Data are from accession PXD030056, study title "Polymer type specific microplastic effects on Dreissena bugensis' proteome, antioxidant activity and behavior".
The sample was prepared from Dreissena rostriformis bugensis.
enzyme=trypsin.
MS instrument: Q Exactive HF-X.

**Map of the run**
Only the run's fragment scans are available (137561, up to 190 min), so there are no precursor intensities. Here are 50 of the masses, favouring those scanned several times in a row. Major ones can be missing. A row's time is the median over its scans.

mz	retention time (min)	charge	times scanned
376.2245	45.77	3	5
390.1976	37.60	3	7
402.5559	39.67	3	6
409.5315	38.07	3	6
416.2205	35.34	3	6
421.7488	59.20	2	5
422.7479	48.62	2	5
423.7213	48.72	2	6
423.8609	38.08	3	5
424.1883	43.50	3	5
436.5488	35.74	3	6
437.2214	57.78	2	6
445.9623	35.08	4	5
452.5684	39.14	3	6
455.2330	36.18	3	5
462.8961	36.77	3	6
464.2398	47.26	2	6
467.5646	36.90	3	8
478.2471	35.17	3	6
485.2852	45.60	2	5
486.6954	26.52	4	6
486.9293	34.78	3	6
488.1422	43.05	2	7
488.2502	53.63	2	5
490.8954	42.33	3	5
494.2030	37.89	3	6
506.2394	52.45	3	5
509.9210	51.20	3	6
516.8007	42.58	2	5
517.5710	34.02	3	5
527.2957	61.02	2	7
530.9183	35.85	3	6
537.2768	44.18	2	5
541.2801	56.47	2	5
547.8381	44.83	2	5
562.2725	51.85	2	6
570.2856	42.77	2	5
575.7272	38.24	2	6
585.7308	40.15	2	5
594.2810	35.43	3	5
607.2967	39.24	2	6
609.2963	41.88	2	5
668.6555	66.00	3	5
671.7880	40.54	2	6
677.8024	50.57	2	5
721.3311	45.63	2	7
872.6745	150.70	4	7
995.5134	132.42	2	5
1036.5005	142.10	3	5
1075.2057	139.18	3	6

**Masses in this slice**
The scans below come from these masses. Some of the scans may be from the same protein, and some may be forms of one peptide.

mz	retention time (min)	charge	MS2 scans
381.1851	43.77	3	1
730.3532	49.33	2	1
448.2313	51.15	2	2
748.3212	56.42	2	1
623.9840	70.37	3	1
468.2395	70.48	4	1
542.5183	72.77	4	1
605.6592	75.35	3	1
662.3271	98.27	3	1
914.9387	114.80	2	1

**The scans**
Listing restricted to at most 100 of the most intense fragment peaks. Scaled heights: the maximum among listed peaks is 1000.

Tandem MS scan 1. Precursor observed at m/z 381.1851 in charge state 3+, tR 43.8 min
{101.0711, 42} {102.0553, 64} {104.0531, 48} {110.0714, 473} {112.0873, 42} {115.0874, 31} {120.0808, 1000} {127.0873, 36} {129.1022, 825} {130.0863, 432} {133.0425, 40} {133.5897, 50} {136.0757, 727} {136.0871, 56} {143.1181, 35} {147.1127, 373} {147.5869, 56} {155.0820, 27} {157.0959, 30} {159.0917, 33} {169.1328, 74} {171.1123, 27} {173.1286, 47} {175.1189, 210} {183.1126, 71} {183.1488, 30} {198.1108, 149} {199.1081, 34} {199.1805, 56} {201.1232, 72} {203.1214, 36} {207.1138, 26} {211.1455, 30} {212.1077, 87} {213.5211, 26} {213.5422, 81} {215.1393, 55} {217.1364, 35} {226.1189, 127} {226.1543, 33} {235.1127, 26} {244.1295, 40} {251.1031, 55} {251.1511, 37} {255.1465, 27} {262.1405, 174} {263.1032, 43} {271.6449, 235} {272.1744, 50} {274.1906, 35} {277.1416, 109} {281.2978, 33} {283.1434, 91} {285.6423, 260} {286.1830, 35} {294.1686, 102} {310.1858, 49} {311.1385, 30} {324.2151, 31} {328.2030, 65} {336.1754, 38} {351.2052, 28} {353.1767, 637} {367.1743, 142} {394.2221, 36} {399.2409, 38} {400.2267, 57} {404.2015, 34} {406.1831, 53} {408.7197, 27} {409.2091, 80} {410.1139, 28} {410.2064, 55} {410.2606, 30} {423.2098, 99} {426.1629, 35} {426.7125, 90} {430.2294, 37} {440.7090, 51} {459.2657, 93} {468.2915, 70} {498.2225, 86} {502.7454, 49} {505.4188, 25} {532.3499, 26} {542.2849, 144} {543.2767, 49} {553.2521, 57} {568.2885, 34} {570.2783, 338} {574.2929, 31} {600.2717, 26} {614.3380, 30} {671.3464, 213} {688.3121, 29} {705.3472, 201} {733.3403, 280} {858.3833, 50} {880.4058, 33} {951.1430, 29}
Proposed peptide: HREFYFDK, probability 99%
From: Ciliary microtubule inner protein 2C (DPMN_083800, A0A9D4BIM9, Dreissena polymorpha)
What each peak is:
102.0553: imm(E)
110.0714: imm(H)
112.0873: imm(R-NH3)
120.0808: imm(F)
129.1022: y1-H2O
130.0863: y1-NH3
136.0757: imm(Y)
147.1127: y1
147.5869: b2++
212.1077: b3++
244.1295: y2-H2O
262.1405: y2
263.1032: int FD
277.1416: b2-NH3
283.1434: int FY-CO
285.6423: b4++
294.1686: b2
311.1385: int FY
367.1743: b5++
406.1831: b3-NH3
409.2091: y3
423.2098: b3
426.1629: int YFD
440.7090: b6++
498.2225: b7++
502.7454: y7++
542.2849: a4
553.2521: b4-NH3
570.2783: b4
705.3472: a5
733.3403: b5
880.4058: b6

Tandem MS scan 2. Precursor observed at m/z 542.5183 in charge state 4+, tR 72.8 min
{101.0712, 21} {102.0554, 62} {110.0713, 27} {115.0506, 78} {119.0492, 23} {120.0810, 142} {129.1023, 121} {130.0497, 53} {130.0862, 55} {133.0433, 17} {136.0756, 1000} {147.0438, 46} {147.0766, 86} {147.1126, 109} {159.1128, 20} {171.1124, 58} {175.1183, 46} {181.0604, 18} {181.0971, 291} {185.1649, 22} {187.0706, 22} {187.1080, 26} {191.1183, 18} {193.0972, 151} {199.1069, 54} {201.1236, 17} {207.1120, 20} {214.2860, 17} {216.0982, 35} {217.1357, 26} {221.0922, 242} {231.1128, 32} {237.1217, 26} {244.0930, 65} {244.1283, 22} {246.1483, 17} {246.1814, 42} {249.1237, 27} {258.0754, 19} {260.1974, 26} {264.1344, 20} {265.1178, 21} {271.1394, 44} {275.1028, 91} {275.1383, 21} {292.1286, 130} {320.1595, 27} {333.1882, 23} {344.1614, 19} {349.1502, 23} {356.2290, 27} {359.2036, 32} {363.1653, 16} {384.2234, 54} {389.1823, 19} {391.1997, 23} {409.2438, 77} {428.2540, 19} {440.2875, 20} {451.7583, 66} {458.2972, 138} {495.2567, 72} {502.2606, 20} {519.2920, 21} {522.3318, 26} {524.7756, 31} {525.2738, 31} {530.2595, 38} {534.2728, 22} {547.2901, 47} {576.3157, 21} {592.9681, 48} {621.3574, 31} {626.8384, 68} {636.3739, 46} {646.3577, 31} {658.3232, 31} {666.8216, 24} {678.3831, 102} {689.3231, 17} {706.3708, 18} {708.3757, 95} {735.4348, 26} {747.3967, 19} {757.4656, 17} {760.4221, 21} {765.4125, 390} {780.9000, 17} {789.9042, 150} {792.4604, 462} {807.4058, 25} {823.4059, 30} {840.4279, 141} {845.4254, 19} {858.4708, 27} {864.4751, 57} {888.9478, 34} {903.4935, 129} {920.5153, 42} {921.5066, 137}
Proposed peptide: GGEFPTYYTHRPESVISAR, probability 98%
From: Ciliary microtubule inner protein 2C (DPMN_083800, A0A9D4BIM9, Dreissena polymorpha)
What each peak is:
102.0554: imm(E)
110.0713: imm(H)
115.0506: b2
120.0810: imm(F)
136.0756: imm(Y)
175.1183: y1
216.0982: a3
244.0930: b3
333.1882: y3
428.2540: y4-H2O
576.3157: y10++
592.9681: y15+++
626.8384: y11++
708.3757: y12++
780.9000: y13-H2O++
789.9042: y13++
840.4279: y14++
858.4708: y8
888.9478: y15++
Probable co-eluting peptide: YQGVNLYVK (2+), giving y1 147.1126, y2 246.1814, b2 292.1286, b3 349.1502, y3 409.2438, y4 522.3318, y5 636.3739, y6 735.4348, y7 792.4604, y8 920.5153

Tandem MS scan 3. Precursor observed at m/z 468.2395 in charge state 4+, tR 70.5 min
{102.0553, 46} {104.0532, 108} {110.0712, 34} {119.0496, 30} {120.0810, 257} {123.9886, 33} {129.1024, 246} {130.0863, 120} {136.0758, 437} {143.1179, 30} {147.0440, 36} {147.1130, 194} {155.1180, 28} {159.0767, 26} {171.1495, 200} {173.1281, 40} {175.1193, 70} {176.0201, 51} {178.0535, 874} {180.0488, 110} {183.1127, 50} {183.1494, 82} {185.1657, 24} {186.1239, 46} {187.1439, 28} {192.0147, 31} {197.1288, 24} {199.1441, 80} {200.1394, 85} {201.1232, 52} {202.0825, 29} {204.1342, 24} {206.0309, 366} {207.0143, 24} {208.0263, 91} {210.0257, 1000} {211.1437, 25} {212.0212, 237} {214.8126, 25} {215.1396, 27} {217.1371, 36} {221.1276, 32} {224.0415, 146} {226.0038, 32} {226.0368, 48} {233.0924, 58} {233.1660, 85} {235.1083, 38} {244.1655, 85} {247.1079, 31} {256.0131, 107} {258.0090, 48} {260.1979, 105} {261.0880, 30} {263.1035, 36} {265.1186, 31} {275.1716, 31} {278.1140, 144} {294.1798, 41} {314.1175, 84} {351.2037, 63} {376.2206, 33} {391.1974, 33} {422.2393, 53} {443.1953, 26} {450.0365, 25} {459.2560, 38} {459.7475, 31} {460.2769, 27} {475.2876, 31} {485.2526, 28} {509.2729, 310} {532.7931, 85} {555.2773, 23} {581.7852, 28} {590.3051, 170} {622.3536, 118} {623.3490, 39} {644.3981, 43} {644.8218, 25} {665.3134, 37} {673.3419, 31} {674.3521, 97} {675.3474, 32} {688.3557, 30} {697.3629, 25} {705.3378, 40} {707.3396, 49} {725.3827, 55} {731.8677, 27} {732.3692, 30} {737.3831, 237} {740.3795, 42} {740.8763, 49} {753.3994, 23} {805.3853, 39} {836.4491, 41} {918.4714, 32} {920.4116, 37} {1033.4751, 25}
Proposed peptide: YNLSNVDFDRKEELK, probability 99%
From: Ciliary microtubule inner protein 2C (DPMN_083800, A0A9D4BIM9, Dreissena polymorpha)
What each peak is:
102.0553: imm(E)
120.0810: imm(F)
129.1024: y1-H2O
130.0863: y1-NH3
136.0758: imm(Y)
147.1130: y1
260.1979: y2
261.0880: b2-NH3
278.1140: b2
391.1974: b3
459.2560: y7++
532.7931: y8++
581.7852: y9-NH3++
590.3051: y9++
688.3557: y11-NH3++
731.8677: y12-NH3++
732.3692: y12-NH3++ iso1
740.3795: y12++
740.8763: y12++ iso1

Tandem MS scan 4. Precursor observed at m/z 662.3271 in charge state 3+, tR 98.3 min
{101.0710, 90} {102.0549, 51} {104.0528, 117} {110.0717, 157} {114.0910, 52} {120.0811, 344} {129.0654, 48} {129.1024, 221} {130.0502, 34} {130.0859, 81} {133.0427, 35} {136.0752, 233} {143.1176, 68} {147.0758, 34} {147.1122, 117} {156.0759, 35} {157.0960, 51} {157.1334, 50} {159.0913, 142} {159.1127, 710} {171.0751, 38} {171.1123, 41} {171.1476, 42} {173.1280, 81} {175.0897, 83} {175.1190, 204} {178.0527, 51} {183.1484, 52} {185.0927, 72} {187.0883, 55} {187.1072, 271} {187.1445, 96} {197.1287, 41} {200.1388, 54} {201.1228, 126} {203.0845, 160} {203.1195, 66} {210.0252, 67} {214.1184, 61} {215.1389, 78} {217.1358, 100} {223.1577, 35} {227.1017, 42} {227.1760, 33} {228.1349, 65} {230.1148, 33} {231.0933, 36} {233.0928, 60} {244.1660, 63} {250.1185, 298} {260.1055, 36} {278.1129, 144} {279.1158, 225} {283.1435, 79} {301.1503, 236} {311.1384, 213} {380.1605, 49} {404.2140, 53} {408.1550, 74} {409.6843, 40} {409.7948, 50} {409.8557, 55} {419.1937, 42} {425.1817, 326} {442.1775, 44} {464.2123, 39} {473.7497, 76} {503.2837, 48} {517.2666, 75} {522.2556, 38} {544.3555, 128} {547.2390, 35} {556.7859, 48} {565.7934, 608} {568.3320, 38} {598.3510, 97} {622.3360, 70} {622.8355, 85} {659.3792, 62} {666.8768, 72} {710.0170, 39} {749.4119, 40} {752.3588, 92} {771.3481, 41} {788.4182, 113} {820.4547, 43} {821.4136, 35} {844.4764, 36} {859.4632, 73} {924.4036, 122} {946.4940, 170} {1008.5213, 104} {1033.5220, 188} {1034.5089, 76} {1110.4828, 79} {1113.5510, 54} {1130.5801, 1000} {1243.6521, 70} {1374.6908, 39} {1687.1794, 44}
Proposed peptide: SVNYFMIPSSAEDQIKR, probability 90%
From: Ciliary microtubule inner protein 2C (DPMN_083800, A0A9D4BIM9, Dreissena polymorpha)
What each peak is:
101.0710: imm(Q)
102.0549: imm(E)
104.0528: imm(M)
120.0811: imm(F)
136.0752: imm(Y)
157.0960: int PS-CO
159.1127: a2
175.1190: y1
185.0927: int PS
187.1072: b2
200.1388: y3-NH3++
214.1184: int VN
250.1185: int NY-CO
278.1129: int NY
279.1158: int FM
283.1435: b3-H2O
301.1503: b3
311.1384: int YF
425.1817: int NYF
442.1775: int YFM
464.2123: b4
473.7497: y8++
517.2666: y9++
544.3555: y4
556.7859: y10-H2O++
565.7934: y10++
622.3360: y11++
622.8355: y11++ iso1
659.3792: y5
788.4182: y6
859.4632: y7
946.4940: y8
1033.5220: y9
1113.5510: y10-NH3
1130.5801: y10
1243.6521: y11
1374.6908: y12

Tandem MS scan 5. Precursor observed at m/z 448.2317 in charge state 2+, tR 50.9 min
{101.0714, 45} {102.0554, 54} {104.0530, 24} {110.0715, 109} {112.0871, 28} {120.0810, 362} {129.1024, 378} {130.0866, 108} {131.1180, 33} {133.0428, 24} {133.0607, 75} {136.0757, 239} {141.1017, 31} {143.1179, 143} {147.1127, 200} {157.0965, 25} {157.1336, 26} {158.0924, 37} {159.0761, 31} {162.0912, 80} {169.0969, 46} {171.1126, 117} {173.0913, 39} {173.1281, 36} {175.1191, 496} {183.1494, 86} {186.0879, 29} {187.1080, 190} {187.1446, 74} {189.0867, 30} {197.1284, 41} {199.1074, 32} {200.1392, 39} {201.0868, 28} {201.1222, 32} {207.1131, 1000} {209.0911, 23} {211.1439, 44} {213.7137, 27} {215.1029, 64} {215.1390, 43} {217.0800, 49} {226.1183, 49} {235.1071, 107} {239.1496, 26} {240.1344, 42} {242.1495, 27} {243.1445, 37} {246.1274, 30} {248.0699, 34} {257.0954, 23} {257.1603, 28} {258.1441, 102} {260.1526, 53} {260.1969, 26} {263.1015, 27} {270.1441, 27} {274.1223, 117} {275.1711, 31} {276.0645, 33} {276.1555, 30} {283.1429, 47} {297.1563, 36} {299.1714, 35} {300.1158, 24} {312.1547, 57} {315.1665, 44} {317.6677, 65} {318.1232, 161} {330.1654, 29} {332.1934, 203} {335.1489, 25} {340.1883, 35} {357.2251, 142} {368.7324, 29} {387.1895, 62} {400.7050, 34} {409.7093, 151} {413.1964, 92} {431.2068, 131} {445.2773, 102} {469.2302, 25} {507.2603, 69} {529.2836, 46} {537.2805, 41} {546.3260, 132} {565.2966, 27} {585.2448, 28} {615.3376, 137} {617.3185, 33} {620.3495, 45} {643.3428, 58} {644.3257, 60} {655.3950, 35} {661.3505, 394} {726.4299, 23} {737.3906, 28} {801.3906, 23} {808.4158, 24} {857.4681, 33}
Proposed peptide: SFDTLGQK, probability 99%
From: Ciliary microtubule inner protein 2C (DPMN_083800, A0A9D4BIM9, Dreissena polymorpha)
What each peak is:
101.0714: imm(Q)
120.0810: imm(F)
129.1024: y1-H2O
130.0866: y1-NH3
147.1127: y1
207.1131: a2
235.1071: b2
257.1603: y2-H2O
258.1441: y2-NH3
275.1711: y2
299.1714: int LGQ
312.1547: int DTL-H2O
315.1665: y3-NH3
330.1654: int DTL
332.1934: y3
387.1895: int DTLG
445.2773: y4
546.3260: y5
643.3428: y6-H2O
644.3257: y6-NH3
661.3505: y6
808.4158: y7

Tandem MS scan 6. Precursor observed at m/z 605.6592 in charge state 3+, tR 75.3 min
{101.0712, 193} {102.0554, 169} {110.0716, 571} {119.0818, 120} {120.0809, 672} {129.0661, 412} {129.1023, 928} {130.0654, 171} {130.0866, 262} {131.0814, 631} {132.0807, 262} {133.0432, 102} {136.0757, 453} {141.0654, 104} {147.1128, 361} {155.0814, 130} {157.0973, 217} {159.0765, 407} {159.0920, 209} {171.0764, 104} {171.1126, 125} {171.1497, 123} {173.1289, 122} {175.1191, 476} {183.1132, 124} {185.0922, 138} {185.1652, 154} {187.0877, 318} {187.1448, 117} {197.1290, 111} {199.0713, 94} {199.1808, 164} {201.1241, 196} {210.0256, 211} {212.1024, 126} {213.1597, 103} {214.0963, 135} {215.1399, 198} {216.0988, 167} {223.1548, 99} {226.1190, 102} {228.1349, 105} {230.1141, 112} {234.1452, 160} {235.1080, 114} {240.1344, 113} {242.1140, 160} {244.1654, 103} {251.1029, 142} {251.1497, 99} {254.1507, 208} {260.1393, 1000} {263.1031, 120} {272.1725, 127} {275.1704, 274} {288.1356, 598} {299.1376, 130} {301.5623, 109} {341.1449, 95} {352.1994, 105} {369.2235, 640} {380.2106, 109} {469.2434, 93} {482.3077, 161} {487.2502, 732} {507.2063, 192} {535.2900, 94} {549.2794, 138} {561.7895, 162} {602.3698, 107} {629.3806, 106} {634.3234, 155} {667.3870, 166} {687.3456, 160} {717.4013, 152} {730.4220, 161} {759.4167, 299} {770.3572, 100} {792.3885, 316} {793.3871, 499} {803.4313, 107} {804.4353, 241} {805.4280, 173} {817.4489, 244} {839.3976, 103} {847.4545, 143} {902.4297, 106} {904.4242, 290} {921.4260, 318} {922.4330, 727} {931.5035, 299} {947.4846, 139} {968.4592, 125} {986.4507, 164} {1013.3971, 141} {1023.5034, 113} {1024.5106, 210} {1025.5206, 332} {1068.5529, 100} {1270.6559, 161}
Proposed peptide: SAGTLITTHNSTFIPPR picked at isotope +2, probability 99%
From: Ciliary microtubule inner protein 2C (DPMN_083800, A0A9D4BIM9, Dreissena polymorpha)
What each peak is:
110.0716: imm(H)
120.0809: imm(F)
131.0814: a2
141.0654: b2-H2O
159.0765: b2
175.1191: y1
212.1024: int AGT-H2O
216.0988: b3
230.1141: int AGT
272.1725: y2
299.1376: b4-H2O
352.1994: y3-NH3
369.2235: y3
482.3077: y4
629.3806: y5
730.4220: y6
817.4489: y7
931.5035: y8
1068.5529: y9
1270.6559: y11

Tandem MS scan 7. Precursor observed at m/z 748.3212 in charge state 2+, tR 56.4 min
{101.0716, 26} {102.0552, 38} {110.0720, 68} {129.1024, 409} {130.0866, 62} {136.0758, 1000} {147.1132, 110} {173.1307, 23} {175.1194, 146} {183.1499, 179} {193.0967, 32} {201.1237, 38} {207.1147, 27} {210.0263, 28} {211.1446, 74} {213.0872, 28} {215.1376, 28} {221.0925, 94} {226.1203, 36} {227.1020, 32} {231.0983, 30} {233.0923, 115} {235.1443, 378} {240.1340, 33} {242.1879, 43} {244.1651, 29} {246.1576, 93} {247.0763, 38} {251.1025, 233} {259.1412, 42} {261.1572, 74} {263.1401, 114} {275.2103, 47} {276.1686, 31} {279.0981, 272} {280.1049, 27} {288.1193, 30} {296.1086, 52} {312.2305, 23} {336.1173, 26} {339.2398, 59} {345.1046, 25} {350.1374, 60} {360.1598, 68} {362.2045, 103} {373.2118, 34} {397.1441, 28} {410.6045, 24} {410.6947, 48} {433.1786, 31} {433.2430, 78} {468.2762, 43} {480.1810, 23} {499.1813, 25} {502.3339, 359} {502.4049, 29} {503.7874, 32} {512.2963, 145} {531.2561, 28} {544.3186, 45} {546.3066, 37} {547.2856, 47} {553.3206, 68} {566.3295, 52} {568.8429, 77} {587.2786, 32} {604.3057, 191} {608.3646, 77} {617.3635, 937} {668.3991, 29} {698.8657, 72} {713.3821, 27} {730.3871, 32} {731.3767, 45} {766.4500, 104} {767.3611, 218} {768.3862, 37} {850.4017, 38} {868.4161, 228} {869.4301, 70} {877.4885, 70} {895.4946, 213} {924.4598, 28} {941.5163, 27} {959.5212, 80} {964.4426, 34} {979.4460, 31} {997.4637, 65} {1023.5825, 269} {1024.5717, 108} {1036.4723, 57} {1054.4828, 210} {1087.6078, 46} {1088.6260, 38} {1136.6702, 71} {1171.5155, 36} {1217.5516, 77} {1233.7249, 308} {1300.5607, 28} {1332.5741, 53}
Proposed peptide: YDYGETYGNATNK, probability 99%
From: Ciliary microtubule inner protein 2C (DPMN_083800, A0A9D4BIM9, Dreissena polymorpha)
What each peak is:
102.0552: imm(E)
129.1024: y1-H2O
130.0866: y1-NH3
136.0758: imm(Y)
147.1132: y1
251.1025: a2
261.1572: y2
279.0981: b2
288.1193: int GET
336.1173: int DYG
350.1374: int YGE
362.2045: y3
433.2430: y4
499.1813: b4
547.2856: y5
587.2786: y6-NH3
604.3057: y6
767.3611: y7
850.4017: y8-H2O
868.4161: y8
979.4460: y9-H2O
997.4637: y9
1036.4723: y10-H2O
1054.4828: y10
1217.5516: y11
1332.5741: y12
Probable co-eluting peptide: YVPLKETVSGFKK (2+), giving b2 263.1401, y2 275.2103, y5 566.3295, y7 766.4500, y8 895.4946, y9 1023.5825, y10 1136.6702, y11 1233.7249

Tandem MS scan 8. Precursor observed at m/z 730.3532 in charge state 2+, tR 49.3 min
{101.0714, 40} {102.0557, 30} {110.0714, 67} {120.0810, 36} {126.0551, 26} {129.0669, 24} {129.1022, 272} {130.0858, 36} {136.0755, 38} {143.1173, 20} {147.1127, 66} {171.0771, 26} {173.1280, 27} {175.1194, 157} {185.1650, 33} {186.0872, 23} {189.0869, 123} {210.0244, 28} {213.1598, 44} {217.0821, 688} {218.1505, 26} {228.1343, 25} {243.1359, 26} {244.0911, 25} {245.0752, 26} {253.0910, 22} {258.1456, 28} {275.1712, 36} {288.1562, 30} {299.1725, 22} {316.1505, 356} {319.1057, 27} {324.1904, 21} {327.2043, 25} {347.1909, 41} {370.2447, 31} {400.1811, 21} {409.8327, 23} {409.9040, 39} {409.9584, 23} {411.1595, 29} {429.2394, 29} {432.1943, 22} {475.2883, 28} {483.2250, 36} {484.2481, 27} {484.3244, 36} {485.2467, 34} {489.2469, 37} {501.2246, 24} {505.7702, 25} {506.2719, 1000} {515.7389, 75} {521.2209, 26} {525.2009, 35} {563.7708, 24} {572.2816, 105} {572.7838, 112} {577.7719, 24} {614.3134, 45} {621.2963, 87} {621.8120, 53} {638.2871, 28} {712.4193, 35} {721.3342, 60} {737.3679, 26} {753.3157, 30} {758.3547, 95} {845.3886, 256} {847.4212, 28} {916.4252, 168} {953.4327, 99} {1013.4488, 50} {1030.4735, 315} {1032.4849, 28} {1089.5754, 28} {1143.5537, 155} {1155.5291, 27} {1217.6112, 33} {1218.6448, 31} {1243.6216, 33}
Proposed peptide: SEVLNASHDPYAR picked at isotope +1, probability 99%
From: Ciliary microtubule inner protein 2C (DPMN_083800, A0A9D4BIM9, Dreissena polymorpha)
What each peak is:
102.0557: imm(E)
110.0714: imm(H)
136.0755: imm(Y)
175.1194: y1
185.1650: int VL-CO
186.0872: int NA
189.0869: a2
213.1598: int VL
217.0821: b2
228.1343: int LN
253.0910: int HD
288.1562: a3
299.1725: int LNA
316.1505: b3
327.2043: int VLN
411.1595: int ASHD
429.2394: b4
489.2469: y4-NH3
506.2719: y4
515.7389: y9++
563.7708: y10-NH3++
572.2816: y10++
572.7838: y10++ iso1
614.3134: b6
621.2963: y5
621.8120: y11++
721.3342: parent-NH3++
758.3547: y6
845.3886: y7
916.4252: y8
953.4327: b9
1013.4488: y9-NH3
1030.4735: y9
1032.4849: b10-H2O
1143.5537: y10

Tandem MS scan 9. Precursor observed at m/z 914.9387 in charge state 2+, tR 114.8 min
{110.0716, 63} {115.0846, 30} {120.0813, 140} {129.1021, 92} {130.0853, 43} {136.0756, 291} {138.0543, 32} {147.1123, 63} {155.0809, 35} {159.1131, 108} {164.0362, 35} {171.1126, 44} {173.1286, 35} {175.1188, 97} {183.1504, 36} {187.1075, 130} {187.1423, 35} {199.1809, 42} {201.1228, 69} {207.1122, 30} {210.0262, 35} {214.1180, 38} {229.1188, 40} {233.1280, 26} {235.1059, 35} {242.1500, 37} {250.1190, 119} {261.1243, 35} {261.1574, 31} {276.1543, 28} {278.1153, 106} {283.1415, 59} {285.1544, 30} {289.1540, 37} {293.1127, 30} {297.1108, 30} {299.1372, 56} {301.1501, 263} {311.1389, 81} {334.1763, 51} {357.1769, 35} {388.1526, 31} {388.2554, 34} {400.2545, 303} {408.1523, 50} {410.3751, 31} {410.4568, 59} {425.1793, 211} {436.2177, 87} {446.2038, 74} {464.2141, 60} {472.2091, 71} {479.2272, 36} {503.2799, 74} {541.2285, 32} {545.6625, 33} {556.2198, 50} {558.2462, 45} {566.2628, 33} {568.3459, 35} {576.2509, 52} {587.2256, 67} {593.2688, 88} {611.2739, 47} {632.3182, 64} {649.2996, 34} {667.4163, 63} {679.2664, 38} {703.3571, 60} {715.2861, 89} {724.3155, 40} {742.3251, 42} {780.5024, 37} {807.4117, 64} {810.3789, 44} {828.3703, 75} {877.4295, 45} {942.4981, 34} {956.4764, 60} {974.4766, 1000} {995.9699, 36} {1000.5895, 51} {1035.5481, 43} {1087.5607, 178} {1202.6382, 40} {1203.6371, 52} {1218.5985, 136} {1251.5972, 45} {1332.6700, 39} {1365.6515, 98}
Against scan 4, this peptide measures about 156.10 Da lighter. Recurring here: scan 4's b2, b3 and b4. Moved by the same mass: scan 4's y4 to 388.2554 (y3 here), y5 to 503.2799 (y4 here), y6 to 632.3182 (y5 here), y7 to 703.3571 (y6 here), y9 to 877.4295 (y8 here).
Proposed peptide: SVNYFMIPSSAEDQIK, probability 99%
From: Ciliary microtubule inner protein 2C (DPMN_083800, A0A9D4BIM9, Dreissena polymorpha)
What each peak is:
120.0813: imm(F)
129.1021: y1-H2O
130.0853: y1-NH3
136.0756: imm(Y)
147.1123: y1
159.1131: a2
187.1075: b2
214.1180: int VN
242.1500: int QI
250.1190: int NY-CO
278.1153: int NY
283.1415: b3-H2O
301.1501: b3
311.1389: int YF
357.1769: int DQI
388.2554: y3
425.1793: int NYF
436.2177: a4
446.2038: b4-H2O
464.2141: b4
479.2272: y9-NH3++
503.2799: y4
556.2198: int NYFM
587.2256: int PSSAED
593.2688: b5-H2O
611.2739: b5
632.3182: y5
703.3571: y6
724.3155: b6-H2O
742.3251: b6
877.4295: y8
956.4764: y9-H2O
974.4766: y9
1087.5607: y10
1218.5985: y11
1365.6515: y12

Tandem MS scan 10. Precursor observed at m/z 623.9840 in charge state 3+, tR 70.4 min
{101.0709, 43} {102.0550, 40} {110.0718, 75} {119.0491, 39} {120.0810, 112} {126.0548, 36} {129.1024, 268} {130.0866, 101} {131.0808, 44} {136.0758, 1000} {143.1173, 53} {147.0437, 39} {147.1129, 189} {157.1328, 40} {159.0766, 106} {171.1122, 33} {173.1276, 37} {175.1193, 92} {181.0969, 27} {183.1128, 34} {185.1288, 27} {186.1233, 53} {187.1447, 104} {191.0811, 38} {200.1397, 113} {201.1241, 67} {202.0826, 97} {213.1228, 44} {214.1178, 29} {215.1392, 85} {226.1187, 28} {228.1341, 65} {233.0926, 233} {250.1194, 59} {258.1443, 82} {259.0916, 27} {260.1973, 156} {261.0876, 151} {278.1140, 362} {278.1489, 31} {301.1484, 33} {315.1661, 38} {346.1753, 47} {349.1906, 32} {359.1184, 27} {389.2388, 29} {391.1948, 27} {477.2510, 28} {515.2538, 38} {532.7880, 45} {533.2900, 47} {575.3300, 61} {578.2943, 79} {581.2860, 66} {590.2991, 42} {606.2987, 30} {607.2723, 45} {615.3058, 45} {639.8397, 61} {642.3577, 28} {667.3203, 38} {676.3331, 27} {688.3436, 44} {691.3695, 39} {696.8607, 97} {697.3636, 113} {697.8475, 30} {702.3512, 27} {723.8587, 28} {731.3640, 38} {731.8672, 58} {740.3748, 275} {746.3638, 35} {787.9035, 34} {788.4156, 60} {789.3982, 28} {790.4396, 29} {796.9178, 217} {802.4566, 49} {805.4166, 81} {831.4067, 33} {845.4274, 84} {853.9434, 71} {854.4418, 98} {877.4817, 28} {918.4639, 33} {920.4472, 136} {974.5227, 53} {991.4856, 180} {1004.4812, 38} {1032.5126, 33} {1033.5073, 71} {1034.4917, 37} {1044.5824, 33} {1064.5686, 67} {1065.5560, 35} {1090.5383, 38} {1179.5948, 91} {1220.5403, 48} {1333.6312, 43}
Same neutral mass as scan 3, at another charge and at about the same time. Recurring here: that scan's b2, b3, y1, y2, y8++, y9++ and y12++.
Proposed peptide: YNLSNVDFDRKEELK, probability 99%
From: Ciliary microtubule inner protein 2C (DPMN_083800, A0A9D4BIM9, Dreissena polymorpha)
What each peak is:
102.0550: imm(E)
120.0810: imm(F)
129.1024: y1-H2O
130.0866: y1-NH3
136.0758: imm(Y)
147.1129: y1
173.1276: int LS-CO
183.1128: int LS-H2O
186.1233: int NV-CO
200.1397: int NL-CO
201.1241: int LS
202.0826: int SN
214.1178: int NV
228.1341: int NL
250.1194: a2
258.1443: int KE
259.0916: int EE
260.1973: y2
261.0876: b2-NH3
278.1140: b2
301.1484: int SNV
315.1661: int NLS
389.2388: y3
391.1948: b3
532.7880: y8++
533.2900: y8++ iso1
590.2991: y9++
639.8397: y10++
688.3436: y11-NH3++
696.8607: y11++
697.3636: y11++ iso1
731.3640: y12-H2O++
731.8672: y12-NH3++
740.3748: y12++
787.9035: y13-H2O++
788.4156: y13-NH3++
796.9178: y13++
845.4274: y14-NH3++
853.9434: y14++
854.4418: y14++ iso1
1064.5686: y8
1179.5948: y9

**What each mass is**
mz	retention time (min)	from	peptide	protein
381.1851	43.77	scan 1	HREFYFDK	Ciliary microtubule inner protein 2C (A0A9D4BIM9)
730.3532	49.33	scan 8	SEVLNASHDPYAR picked at isotope +1	Ciliary microtubule inner protein 2C (A0A9D4BIM9)
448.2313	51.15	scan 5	SFDTLGQK	Ciliary microtubule inner protein 2C (A0A9D4BIM9)
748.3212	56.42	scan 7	YDYGETYGNATNK	Ciliary microtubule inner protein 2C (A0A9D4BIM9)
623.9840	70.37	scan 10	YNLSNVDFDRKEELK	Ciliary microtubule inner protein 2C (A0A9D4BIM9)
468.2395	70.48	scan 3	YNLSNVDFDRKEELK	Ciliary microtubule inner protein 2C (A0A9D4BIM9)
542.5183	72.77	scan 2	GGEFPTYYTHRPESVISAR	Ciliary microtubule inner protein 2C (A0A9D4BIM9)
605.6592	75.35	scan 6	SAGTLITTHNSTFIPPR picked at isotope +2	Ciliary microtubule inner protein 2C (A0A9D4BIM9)
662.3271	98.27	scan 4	SVNYFMIPSSAEDQIKR	Ciliary microtubule inner protein 2C (A0A9D4BIM9)
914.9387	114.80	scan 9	SVNYFMIPSSAEDQIK	Ciliary microtubule inner protein 2C (A0A9D4BIM9)

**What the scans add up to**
- Scans 1, 2, 3, 4, 5, 6, 7, 8, 9 and 10: 9 peptides of Ciliary microtubule inner protein 2C (DPMN_083800, A0A9D4BIM9, Dreissena polymorpha). These scans cover residues 4-20, 34-46, 53-84, 97-127 and 133-149 of its 201 residues.